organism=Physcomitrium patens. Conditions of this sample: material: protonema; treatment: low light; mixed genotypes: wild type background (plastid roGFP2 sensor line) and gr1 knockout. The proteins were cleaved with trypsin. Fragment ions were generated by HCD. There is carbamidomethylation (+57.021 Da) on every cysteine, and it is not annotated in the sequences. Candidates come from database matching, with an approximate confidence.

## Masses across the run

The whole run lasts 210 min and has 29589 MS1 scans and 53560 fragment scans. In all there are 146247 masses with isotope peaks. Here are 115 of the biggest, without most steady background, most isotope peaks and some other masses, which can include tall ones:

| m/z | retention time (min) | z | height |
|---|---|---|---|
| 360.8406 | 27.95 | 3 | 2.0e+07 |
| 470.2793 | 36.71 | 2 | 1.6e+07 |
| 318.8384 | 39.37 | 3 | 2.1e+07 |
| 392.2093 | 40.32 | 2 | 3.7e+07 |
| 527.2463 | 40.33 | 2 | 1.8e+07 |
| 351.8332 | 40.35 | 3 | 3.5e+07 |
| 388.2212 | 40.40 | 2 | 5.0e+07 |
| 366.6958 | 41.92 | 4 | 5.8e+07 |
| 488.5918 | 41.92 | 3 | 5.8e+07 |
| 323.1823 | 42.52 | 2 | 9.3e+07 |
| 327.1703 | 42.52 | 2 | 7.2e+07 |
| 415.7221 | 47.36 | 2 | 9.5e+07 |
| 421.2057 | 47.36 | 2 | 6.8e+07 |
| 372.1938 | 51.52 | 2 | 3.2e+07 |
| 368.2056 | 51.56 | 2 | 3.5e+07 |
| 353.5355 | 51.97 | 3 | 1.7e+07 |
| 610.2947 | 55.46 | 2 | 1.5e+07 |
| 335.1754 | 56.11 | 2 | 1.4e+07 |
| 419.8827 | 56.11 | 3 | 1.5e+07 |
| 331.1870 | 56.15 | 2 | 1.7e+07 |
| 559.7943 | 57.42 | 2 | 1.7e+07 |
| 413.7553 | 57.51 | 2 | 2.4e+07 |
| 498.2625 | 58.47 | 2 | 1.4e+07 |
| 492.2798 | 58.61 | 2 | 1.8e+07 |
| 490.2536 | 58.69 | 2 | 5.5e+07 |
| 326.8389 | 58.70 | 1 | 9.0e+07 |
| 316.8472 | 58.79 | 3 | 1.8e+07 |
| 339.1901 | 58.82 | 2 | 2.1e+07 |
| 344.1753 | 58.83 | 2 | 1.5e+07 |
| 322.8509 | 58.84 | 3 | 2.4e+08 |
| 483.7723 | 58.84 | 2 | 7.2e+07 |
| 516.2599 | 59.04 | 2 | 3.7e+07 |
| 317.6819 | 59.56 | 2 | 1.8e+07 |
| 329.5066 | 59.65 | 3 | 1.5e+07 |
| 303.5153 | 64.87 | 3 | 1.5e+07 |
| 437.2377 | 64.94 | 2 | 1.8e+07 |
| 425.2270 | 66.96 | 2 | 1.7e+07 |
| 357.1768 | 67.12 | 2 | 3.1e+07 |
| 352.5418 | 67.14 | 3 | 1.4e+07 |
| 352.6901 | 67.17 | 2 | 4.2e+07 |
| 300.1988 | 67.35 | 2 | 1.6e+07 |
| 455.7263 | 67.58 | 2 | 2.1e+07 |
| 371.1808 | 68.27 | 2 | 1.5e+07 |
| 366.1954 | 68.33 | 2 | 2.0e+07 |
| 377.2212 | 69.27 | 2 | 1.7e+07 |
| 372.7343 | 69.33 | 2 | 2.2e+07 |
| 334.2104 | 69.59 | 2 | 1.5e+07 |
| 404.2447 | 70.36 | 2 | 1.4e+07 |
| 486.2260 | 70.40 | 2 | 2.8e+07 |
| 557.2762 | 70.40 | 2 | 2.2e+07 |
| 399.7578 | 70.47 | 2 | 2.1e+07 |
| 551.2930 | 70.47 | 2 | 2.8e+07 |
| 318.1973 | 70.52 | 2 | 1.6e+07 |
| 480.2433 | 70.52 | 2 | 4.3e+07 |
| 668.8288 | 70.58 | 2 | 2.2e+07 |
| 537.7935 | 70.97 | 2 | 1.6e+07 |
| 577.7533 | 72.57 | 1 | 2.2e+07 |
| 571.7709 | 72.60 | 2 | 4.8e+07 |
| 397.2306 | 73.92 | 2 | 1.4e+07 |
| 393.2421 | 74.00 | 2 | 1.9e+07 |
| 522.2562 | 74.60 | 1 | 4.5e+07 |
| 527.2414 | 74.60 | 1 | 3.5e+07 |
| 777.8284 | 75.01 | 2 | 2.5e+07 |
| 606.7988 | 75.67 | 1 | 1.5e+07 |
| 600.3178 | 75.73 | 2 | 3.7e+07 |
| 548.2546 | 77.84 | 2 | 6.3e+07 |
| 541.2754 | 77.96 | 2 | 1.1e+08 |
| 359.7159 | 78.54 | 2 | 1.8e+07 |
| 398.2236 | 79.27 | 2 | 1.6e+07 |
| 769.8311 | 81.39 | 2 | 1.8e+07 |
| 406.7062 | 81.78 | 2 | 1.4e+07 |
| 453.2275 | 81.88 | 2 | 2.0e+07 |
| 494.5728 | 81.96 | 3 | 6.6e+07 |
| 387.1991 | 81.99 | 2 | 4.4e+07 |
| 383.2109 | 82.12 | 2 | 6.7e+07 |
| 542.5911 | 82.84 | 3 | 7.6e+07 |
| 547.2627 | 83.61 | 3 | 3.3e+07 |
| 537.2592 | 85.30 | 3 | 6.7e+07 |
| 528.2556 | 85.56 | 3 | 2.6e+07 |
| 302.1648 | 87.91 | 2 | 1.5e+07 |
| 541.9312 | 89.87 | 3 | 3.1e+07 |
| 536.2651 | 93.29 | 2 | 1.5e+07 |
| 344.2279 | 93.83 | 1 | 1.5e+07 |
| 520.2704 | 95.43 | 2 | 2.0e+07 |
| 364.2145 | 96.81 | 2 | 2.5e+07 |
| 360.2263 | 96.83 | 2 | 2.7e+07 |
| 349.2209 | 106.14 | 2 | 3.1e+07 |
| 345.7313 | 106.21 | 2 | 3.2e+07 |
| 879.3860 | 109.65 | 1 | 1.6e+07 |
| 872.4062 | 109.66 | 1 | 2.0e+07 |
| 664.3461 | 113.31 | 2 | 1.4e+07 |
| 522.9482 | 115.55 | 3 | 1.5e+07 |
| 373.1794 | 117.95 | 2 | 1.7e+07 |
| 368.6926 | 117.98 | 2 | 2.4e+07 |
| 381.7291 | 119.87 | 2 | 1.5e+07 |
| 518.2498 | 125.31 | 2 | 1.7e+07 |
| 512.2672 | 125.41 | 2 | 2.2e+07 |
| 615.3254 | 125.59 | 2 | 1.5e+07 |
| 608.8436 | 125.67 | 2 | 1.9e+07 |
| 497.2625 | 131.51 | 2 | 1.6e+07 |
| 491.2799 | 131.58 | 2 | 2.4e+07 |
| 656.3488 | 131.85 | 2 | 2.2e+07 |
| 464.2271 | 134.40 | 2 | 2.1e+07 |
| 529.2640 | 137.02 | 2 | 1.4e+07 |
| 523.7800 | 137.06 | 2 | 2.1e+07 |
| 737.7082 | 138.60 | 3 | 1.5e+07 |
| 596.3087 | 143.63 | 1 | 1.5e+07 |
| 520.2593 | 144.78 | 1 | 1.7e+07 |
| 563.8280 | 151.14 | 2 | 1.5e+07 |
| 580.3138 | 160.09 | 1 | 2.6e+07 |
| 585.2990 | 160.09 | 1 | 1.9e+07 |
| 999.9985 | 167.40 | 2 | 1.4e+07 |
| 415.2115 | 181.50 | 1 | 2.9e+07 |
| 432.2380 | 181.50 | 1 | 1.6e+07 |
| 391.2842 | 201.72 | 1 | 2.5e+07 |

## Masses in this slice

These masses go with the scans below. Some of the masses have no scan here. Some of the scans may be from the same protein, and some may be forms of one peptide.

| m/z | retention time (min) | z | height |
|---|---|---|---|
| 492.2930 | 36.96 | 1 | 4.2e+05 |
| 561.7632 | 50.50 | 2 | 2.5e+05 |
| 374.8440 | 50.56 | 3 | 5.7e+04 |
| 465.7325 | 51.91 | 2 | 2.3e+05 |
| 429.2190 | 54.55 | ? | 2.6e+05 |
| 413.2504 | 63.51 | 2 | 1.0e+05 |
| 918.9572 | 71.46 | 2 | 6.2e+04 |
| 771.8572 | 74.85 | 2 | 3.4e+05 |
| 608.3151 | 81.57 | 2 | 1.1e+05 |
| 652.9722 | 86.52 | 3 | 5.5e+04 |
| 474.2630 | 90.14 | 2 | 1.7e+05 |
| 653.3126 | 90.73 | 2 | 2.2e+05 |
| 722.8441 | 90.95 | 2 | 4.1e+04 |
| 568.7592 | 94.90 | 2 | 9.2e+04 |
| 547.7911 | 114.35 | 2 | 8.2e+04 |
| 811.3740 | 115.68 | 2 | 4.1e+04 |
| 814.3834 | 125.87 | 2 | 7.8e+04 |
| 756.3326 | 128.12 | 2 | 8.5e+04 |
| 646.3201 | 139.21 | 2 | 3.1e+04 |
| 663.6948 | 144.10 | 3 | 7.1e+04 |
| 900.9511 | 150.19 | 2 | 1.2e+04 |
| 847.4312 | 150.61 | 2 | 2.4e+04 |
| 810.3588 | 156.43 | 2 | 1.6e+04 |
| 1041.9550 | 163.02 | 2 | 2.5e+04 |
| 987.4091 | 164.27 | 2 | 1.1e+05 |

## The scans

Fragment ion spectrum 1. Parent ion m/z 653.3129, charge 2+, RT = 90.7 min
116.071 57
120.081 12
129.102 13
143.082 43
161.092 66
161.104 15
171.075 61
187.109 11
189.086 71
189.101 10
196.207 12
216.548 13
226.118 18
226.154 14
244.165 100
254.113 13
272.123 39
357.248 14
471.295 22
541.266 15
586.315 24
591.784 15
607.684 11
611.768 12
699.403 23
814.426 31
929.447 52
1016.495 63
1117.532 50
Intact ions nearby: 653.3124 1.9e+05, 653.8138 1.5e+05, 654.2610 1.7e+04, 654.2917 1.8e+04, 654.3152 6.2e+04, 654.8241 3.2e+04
Interpreted peaks: {"y2 +PK": 244.165, "y3 +L": 357.248, "y4 +N": 471.295, "y5 +D": 586.315, "y6 +L": 699.403, "y7 +D": 814.426, "y8 +D": 929.447, "y9 +S": 1016.495, "y10 +T": 1117.532, "b2 +ST": 189.086, "y1-H2O": 129.102, "y2-H2O": 226.154, "b2-H2O": 171.075, "b3-H2O": 272.123, "a2": 161.092}
Best match: STTSDDLDNLPK
ID confidence: 0.99

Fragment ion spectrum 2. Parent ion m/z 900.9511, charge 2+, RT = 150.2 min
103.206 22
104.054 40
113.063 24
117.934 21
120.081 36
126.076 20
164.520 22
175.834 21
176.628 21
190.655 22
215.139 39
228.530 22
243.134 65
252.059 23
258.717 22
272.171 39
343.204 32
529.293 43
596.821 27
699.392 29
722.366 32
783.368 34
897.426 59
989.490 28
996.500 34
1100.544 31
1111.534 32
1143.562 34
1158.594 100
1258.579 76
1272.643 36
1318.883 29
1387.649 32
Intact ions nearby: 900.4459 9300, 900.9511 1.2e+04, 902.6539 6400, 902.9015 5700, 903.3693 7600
Interpreted peaks: {"y2 +PR": 272.171, "y3 +A": 343.204, "y4 +W": 529.293, "y6 +GI": 699.392, "y10": 1158.594, "y11 +N": 1272.643, "y12 +D": 1387.649, "immonium M": 104.054}
Best match: APMIDNPAYQGIWAPR via the M+1 peak
ID confidence: 0.90

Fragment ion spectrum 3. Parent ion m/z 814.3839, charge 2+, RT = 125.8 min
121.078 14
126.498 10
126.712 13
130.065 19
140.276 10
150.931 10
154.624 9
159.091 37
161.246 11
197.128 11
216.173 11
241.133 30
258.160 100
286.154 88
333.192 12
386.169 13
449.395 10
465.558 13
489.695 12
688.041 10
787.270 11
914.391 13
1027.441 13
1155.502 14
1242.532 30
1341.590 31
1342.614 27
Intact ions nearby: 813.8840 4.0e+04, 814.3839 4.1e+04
Interpreted peaks: {"y2 +WK": 333.192, "y9": 1027.441, "y10 +Q": 1155.502, "y11 +S": 1242.532, "y12 +V": 1341.590, "b2 +WV": 286.154, "a2": 258.160, "immonium W": 159.091}
Best match: WVVSQNSDYGGTWK via the M+1 peak
ID confidence: 0.90

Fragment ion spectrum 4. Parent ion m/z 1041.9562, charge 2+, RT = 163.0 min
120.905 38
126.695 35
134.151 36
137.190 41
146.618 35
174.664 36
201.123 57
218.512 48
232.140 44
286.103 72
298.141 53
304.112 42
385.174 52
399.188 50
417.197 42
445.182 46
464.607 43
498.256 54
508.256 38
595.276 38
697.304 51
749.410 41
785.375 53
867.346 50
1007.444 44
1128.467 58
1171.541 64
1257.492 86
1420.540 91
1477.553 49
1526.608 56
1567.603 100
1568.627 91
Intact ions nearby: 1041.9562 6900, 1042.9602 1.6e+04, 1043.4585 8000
Interpreted peaks: {"y2 +GR": 232.140, "y4 +FE": 508.256, "y7 +DED": 867.346, "y9 +NF": 1128.467, "y10 +E": 1257.492, "y11 +Y": 1420.540, "y12 +F": 1567.603, "b2 +LS": 201.123, "b4 +DT": 417.197, "b3-H2O": 298.141, "b4-H2O": 399.188, "b5-H2O": 498.256, "internal SDT-H2O": 286.103, "internal SDT": 304.112}
Best match: LSDTVFYENFDEDFEGR
ID confidence: 0.99

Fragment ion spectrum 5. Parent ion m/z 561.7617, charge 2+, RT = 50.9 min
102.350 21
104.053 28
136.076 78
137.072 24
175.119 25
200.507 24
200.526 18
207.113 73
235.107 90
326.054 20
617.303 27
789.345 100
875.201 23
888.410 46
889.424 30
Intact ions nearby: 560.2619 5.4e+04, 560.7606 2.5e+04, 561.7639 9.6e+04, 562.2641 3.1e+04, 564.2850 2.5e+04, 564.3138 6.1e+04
Interpreted peaks: {"y1 +R": 175.119, "y6": 617.303, "y8 +GD": 789.345, "y9 +V": 888.410, "b2 +YA": 235.107, "a2": 207.113, "immonium Y": 136.076}
Best match: YAVGDGAENAR
ID confidence: 0.90

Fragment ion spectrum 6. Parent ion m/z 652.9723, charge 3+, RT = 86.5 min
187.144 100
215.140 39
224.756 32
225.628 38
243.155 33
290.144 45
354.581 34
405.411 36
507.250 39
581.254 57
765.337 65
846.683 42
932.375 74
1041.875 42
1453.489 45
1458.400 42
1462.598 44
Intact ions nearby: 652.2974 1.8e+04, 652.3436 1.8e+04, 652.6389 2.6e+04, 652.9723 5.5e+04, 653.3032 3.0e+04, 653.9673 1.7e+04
Interpreted peaks: {"y2 +DR": 290.144, "y7": 932.375, "y12^2+": 765.337, "b2 +TI": 215.140, "a2": 187.144}
Best match: TIPDPEDKKPEDWDDR via the M+1 peak
ID confidence: 0.80

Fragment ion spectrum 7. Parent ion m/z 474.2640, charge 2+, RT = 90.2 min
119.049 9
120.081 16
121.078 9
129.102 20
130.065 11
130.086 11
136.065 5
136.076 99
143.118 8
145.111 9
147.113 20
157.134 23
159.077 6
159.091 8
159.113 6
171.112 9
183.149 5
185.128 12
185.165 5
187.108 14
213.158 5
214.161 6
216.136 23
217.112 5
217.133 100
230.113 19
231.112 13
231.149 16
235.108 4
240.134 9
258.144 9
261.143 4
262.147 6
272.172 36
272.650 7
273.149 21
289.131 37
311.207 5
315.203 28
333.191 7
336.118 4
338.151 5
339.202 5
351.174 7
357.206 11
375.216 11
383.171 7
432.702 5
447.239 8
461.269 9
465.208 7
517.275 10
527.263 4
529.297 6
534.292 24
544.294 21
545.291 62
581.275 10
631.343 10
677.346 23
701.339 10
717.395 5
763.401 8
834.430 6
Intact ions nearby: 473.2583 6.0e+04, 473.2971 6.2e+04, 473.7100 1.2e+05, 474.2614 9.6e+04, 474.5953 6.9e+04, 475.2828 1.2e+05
Interpreted peaks: {"y1 +K": 147.113, "y3 +PA": 315.203, "y7": 763.401, "y8 +A": 834.430, "b2 +LA": 185.128, "y1-H2O": 129.102, "y1-NH3": 130.086, "a2": 157.134, "internal GYD": 336.118, "immonium Y": 136.076}
Best match: LAGYDIPAK
ID confidence: 0.90

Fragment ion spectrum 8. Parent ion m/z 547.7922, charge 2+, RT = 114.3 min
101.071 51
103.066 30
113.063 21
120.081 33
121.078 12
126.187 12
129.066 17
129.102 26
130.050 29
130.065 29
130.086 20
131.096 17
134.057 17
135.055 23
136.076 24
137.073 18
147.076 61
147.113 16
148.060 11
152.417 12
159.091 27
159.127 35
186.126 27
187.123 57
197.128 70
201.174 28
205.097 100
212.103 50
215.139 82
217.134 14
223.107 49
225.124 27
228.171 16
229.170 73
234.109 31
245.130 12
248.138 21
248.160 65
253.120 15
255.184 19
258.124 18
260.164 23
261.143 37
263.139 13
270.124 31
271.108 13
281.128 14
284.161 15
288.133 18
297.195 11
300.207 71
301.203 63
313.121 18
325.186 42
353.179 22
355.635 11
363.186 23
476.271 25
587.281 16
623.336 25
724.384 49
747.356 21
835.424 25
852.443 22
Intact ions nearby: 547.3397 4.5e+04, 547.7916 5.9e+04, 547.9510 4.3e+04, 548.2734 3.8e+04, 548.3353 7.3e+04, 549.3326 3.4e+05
Interpreted peaks: {"y1 +K": 147.113, "y2 +T": 248.160, "y3 +D": 363.186, "y4 +L": 476.271, "y5 +F": 623.336, "y6 +T": 724.384, "y7 +Q": 852.443, "y1-H2O": 129.102, "y1-NH3": 130.086, "y7-NH3": 835.424, "b2-H2O": 225.124, "b3-H2O": 353.179, "a2": 215.139, "immonium Q": 101.071, "immonium F": 120.081}
Best match: EIQTFLDTK
ID confidence: 0.99

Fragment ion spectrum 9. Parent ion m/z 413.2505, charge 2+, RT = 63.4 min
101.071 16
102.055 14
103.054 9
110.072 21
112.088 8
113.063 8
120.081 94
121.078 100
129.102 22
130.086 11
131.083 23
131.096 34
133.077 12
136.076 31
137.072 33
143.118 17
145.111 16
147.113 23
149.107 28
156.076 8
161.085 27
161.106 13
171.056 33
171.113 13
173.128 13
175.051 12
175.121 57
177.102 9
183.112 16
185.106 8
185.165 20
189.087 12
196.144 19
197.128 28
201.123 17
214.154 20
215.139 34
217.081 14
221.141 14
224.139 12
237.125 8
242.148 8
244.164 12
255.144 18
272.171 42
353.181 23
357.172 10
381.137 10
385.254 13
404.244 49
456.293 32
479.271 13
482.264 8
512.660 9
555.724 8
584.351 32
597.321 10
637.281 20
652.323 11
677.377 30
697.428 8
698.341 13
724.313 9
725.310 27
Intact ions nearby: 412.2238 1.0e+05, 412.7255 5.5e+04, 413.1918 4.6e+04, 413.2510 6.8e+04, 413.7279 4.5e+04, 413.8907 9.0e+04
Interpreted peaks: {"y1 +R": 175.121, "y2 +P": 272.171, "y3 +L": 385.254, "y4 +A": 456.293, "y5 +Q": 584.351, "y6 +L": 697.428, "b2 +QL": 242.148, "y2-NH3": 255.144, "b2-H2O": 224.139, "b3-NH3": 353.181, "a1": 101.071, "a2": 214.154, "prec-H2O^2+": 404.244, "immonium R-NH3": 112.088}
Best match: QLQALPR
ID confidence: 0.95

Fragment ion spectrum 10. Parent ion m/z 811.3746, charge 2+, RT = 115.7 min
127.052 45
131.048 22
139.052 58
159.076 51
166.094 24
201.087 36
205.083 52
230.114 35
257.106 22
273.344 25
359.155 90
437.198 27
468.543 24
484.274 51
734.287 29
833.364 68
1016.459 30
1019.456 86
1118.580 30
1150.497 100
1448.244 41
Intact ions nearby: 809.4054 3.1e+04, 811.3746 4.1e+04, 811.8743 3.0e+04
Interpreted peaks: {"y6": 734.287, "y7 +V": 833.364, "y9 +SV": 1019.456, "y10 +M": 1150.497, "b2 +TG": 159.076, "b3 +A": 230.114, "b4 +E": 359.155, "internal AE": 201.087}
Best match: TGAEIMSVVNDDENK
ID confidence: 0.99

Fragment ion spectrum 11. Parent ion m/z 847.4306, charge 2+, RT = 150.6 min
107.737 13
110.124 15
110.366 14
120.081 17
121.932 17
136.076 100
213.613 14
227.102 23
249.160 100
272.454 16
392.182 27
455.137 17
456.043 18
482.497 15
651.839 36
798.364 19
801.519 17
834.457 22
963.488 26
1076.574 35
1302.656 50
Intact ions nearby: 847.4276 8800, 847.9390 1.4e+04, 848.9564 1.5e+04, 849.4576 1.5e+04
Interpreted peaks: {"y8": 834.457, "y9 +E": 963.488, "y10 +L": 1076.574, "y12 +PE": 1302.656, "y12^2+": 651.839, "b3 +YID": 392.182, "a2": 249.160, "internal PE": 227.102, "immonium Y": 136.076}
Best match: YIDPELEVDSLSSVK
ID confidence: 0.90

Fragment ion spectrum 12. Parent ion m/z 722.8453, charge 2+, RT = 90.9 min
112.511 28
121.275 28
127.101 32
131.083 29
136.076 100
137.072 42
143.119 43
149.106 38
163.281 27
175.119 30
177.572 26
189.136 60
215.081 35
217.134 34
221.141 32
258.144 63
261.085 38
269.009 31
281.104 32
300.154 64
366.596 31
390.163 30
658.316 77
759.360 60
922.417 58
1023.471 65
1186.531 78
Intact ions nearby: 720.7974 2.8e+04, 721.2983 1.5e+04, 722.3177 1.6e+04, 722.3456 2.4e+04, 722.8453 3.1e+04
Interpreted peaks: {"y1 +R": 175.119, "y5": 658.316, "y6 +T": 759.360, "y7 +Y": 922.417, "y8 +T": 1023.471, "y9 +Y": 1186.531, "b3 +SGI": 258.144, "immonium Y": 136.076}
Best match: SGIYTYTPEQER via the M+1 peak
ID confidence: 0.99

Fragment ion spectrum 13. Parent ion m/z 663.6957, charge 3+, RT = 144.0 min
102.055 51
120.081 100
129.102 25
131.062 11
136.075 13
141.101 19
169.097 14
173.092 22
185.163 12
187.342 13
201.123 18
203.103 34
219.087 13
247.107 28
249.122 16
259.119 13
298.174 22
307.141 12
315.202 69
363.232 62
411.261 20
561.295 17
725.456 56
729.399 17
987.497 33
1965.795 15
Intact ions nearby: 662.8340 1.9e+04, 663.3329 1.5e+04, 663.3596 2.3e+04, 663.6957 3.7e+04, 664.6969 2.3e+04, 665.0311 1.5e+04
Interpreted peaks: {"y3 +PAK": 315.202, "y7": 725.456, "y7^2+": 363.232, "b9": 987.497, "y1-H2O": 129.102, "y2-NH3": 201.123, "y3-NH3": 298.174, "y4-NH3": 411.261, "internal PA-CO": 141.101, "internal PA": 169.097, "internal TA": 173.092, "immonium E": 102.055, "immonium F": 120.081}
Best match: KTADLLSEEFEPTVIPAK via the M+1 peak
ID confidence: 0.60

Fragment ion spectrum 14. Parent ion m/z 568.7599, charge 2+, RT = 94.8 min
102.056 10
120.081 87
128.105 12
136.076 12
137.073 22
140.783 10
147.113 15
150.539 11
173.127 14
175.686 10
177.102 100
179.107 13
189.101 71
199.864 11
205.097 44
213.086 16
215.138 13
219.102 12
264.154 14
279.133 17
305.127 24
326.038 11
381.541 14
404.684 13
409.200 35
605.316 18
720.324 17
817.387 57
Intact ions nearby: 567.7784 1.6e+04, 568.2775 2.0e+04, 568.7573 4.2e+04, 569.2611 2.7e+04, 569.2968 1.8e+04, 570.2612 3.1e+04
Interpreted peaks: {"y1 +K": 147.113, "y5": 605.316, "y7 +PD": 817.387, "y7^2+": 409.200, "b2 +GF": 205.097, "a2": 177.102, "internal DP": 213.086, "immonium E": 102.056, "immonium F": 120.081}
Best match: GFDPDTDLEK
ID confidence: 0.90

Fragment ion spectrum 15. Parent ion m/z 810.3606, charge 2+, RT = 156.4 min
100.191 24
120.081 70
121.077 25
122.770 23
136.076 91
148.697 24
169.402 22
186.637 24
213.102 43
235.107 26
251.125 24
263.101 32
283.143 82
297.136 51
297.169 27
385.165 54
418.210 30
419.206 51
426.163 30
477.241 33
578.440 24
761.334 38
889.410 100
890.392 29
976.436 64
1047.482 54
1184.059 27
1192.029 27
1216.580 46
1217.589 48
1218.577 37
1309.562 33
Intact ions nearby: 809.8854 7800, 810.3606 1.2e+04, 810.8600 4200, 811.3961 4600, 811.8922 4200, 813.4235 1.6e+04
Interpreted peaks: {"y4": 477.241, "y7 +PWE": 889.410, "y8 +S": 976.436, "y9 +A": 1047.482, "y11 +DF": 1309.562, "b3 +YFD": 426.163, "a2": 283.143, "internal FD-CO": 235.107, "internal FD": 263.101, "immonium F": 120.081, "immonium Y": 136.076}
Best match: YFDFASPWEQSSR
ID confidence: 0.99

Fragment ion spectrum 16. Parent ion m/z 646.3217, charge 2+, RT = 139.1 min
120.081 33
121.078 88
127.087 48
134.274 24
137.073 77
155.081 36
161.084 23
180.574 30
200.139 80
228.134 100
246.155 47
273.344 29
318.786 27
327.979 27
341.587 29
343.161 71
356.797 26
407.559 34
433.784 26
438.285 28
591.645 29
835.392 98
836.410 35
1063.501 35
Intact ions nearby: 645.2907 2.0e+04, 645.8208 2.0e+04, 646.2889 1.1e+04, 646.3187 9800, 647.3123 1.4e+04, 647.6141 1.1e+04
Interpreted peaks: {"y2 +AR": 246.155, "y7": 835.392, "y9 +DL": 1063.501, "b2 +NL": 228.134, "b3 +D": 343.161, "a2": 200.139, "immonium F": 120.081}
Best match: NLDLPTEFDAR via the M+1 peak
ID confidence: 0.75

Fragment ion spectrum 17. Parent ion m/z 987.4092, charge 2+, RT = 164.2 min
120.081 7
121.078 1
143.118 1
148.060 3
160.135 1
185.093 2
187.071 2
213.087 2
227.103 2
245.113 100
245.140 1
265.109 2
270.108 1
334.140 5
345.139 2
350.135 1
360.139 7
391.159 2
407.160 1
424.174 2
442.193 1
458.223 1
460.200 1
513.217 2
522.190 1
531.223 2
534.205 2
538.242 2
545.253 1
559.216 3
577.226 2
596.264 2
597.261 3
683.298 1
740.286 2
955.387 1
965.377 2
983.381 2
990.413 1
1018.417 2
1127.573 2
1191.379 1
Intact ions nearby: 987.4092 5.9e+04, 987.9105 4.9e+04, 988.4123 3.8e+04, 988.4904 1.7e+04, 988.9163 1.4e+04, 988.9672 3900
Interpreted peaks: {"y1 +E": 148.060, "y2 +P": 245.113, "b2 +DP": 213.087, "y2-H2O": 227.103, "a2": 185.093, "immonium F": 120.081}
Best match: DPDSESGYLDFPAGFMPE
ID confidence: 0.25

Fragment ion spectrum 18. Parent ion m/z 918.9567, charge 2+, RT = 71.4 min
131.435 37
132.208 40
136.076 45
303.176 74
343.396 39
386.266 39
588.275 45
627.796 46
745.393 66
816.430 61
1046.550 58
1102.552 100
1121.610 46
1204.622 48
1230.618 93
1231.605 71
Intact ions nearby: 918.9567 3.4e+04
Interpreted peaks: {"y2 +QR": 303.176, "y8": 745.393, "y9 +A": 816.430, "y13": 1102.552, "y15 +GA": 1230.618, "b7-H2O": 588.275, "immonium Y": 136.076}
Best match: VGYGGTAGAGTGAAGGGTAVQR via the M+1 peak
ID confidence: 0.60

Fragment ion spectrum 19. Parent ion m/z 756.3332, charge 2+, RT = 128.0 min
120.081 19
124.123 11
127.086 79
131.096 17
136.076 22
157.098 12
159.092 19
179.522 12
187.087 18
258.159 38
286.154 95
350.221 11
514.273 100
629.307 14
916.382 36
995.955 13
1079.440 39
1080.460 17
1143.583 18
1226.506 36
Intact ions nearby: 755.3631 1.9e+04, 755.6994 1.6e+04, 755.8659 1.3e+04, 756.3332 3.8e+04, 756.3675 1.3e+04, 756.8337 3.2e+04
Interpreted peaks: {"y4": 514.273, "y5 +D": 629.307, "y8 +GDD": 916.382, "y9 +Y": 1079.440, "y10 +F": 1226.506, "b2 +VW": 286.154, "a2": 258.159, "immonium F": 120.081, "immonium Y": 136.076, "immonium W": 159.092}
Best match: VWFYGDDDPNQR
ID confidence: 0.90

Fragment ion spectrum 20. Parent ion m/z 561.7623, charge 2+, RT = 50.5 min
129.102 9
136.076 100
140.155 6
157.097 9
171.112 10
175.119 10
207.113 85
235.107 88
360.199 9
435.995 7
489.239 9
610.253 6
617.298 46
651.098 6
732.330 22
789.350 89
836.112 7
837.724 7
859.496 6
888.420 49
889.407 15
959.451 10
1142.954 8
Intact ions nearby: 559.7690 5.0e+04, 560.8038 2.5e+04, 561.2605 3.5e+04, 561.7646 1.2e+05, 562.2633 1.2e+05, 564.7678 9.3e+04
The same precursor as scan 5 and at about the same time. Recurring here: that scan's b2, y1, y6, y8 and y9.
Interpreted peaks: {"y1 +R": 175.119, "y3 +NA": 360.199, "y4 +E": 489.239, "y6 +GA": 617.298, "y7 +D": 732.330, "y8 +G": 789.350, "y9 +V": 888.420, "y10 +A": 959.451, "b2 +YA": 235.107, "a2": 207.113, "internal VG-CO": 129.102, "internal VG": 157.097, "internal AV": 171.112, "immonium Y": 136.076}
Best match: YAVGDGAENAR
ID confidence: 0.99

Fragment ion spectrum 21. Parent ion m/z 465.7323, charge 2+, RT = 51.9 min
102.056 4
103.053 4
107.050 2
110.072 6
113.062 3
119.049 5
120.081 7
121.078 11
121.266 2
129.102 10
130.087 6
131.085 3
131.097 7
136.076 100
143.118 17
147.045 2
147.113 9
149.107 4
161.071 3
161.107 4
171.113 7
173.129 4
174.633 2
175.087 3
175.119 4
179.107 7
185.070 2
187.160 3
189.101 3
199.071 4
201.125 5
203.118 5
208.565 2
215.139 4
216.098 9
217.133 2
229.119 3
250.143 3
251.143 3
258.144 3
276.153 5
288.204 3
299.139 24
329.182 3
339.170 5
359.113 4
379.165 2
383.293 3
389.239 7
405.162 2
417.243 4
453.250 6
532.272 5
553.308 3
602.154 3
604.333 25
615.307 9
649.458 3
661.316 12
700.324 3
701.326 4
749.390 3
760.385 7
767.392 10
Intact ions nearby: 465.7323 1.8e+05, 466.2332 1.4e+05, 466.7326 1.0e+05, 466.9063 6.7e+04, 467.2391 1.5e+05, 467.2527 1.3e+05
Interpreted peaks: {"y1 +K": 147.113, "y2 +E": 276.153, "y3 +L": 389.239, "y5 +SQ": 604.333, "y6 +Y": 767.392, "y1-H2O": 129.102, "y1-NH3": 130.087, "y2-H2O": 258.144, "y4-H2O^2+": 250.143, "y6-H2O": 749.390, "a2": 299.139, "internal SQ": 216.098, "internal SQL": 329.182, "immonium E": 102.056, "immonium Y": 136.076}
Best match: YYSQLEK
ID confidence: 0.85

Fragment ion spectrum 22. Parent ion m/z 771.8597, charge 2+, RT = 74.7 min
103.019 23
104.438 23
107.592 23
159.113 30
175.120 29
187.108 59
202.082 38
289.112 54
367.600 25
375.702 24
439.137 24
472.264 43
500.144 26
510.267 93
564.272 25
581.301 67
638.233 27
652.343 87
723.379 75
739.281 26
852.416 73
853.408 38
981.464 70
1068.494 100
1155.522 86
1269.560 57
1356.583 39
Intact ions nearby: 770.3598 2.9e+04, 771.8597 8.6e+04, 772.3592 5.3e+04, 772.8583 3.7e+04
Interpreted peaks: {"y1 +R": 175.120, "y4 +STF": 510.267, "y5 +A": 581.301, "y6 +A": 652.343, "y7 +A": 723.379, "y8 +E": 852.416, "y9 +E": 981.464, "y10 +S": 1068.494, "y11 +S": 1155.522, "y12 +N": 1269.560, "y13 +S": 1356.583, "b2 +VS": 187.108, "y5-NH3": 564.272, "a2": 159.113, "internal SN": 202.082, "internal SSN": 289.112}
Best match: VSSNSSEEAAASTFR
ID confidence: 0.99

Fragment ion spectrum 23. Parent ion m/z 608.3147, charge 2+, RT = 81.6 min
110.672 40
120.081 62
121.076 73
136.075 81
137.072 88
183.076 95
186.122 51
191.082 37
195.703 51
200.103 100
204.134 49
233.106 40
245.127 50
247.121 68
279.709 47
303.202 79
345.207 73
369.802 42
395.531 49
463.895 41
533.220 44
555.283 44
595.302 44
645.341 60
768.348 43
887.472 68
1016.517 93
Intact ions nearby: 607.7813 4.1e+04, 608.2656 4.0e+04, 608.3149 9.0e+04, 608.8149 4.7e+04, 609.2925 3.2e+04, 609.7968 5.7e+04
Interpreted peaks: {"y2 +GK": 204.134, "y3 +V": 303.202, "y8": 887.472, "y9 +E": 1016.517, "b2 +AQ": 200.103, "y2-H2O": 186.122, "b2-NH3": 183.076}
Best match: AQEEIDQVVGK
ID confidence: 0.90

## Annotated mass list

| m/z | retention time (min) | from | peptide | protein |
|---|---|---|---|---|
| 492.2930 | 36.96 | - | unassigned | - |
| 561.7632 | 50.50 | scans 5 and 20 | YAVGDGAENAR | Peptidase M16C associated domain-containing protein (A0A2K1KI97) |
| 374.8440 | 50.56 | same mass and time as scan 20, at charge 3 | YAVGDGAENAR | Peptidase M16C associated domain-containing protein (A0A2K1KI97) |
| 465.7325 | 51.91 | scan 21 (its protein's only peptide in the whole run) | YYSQLEK | Uncharacterized protein (A0A7I4DNQ4) (rests on one peptide) |
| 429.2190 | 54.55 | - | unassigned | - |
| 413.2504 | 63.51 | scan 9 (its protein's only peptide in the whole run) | QLQALPR | rps14 (rests on one peptide) |
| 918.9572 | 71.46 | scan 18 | VGYGGTAGAGTGAAGGGTAVQR via the M+1 peak (uncertain) | Uncharacterized protein (A9SC62), if the peptide is right |
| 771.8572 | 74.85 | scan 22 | VSSNSSEEAAASTFR | a variant or close relative of Maintenance of Photosystem II under High light 2 C-terminal domain-containing protein (A0A2K1IFU5) |
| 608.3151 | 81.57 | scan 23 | AQEEIDQVVGK | Cytochrome P450 (A9SLQ9) |
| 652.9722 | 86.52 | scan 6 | TIPDPEDKKPEDWDDR via the M+1 peak (uncertain) | Calnexin (A0A2K1JLV1), if the peptide is right |
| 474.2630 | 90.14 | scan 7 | LAGYDIPAK | Cytochrome P450 (A9SLQ9) |
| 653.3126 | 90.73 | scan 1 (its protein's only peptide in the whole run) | STTSDDLDNLPK | ER lumen protein retaining receptor (A9TPH1) (rests on one peptide) |
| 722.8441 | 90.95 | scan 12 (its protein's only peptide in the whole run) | SGIYTYTPEQER via the M+1 peak | peptide-methionine (S)-S-oxide reductase (A9U2S4) (rests on one peptide) |
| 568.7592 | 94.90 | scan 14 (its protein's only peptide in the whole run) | GFDPDTDLEK | 4-hydroxy-3-methylbut-2-enyl diphosphate reductase (A0A2K1K026) (rests on one peptide) |
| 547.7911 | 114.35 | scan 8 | EIQTFLDTK | Rhodanese domain-containing protein (A0A2K1IV25) |
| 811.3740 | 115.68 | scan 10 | TGAEIMSVVNDDENK | Peptidase M16C associated domain-containing protein (A0A2K1KI97) |
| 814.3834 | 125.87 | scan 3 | WVVSQNSDYGGTWK via the M+1 peak | Calnexin (A0A2K1JLV1) |
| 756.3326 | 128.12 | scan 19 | VWFYGDDDPNQR | Peptidase M16C associated domain-containing protein (A0A2K1KI97) |
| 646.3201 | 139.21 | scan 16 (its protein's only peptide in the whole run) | NLDLPTEFDAR via the M+1 peak (uncertain) | Peptidase C1A papain C-terminal domain-containing protein (A9S9A1), if the peptide is right (rests on one peptide) |
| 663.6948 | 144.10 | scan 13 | KTADLLSEEFEPTVIPAK via the M+1 peak (uncertain) | Calnexin (A0A2K1JLV1), if the peptide is right |
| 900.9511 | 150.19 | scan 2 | APMIDNPAYQGIWAPR via the M+1 peak | Calnexin (A0A2K1JLV1) |
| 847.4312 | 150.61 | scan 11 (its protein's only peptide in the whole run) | YIDPELEVDSLSSVK | Transmembrane protein 33 homolog (A0A2K1KB27) (rests on one peptide) |
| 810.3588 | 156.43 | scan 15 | YFDFASPWEQSSR | nad9 |
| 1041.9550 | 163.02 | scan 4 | LSDTVFYENFDEDFEGR | Calnexin (A0A2K1JLV1) |
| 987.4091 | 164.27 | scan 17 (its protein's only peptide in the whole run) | DPDSESGYLDFPAGFMPE (only a guess) | Uncharacterized protein (A9SL24), if the peptide is right (rests on one peptide) |

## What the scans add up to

- Scans 2, 3 and 4: 3 peptides of Calnexin (LOC112290630, A0A2K1JLV1). These scans cover residues 27-57 and 332-347 of its 548 residues. Scans 6 and 13 may belong here too.
- Scans 5, 10, 19 and 20: 3 peptides of Peptidase M16C associated domain-containing protein (LOC112282483, A0A2K1KI97). These scans cover residues 132-146, 324-335 and 373-383 of its 1081 residues.
- Scans 7 and 23: 2 peptides of Cytochrome P450 (LOC112289701, A9SLQ9). These scans cover residues 333-343 and 386-394 of its 519 residues.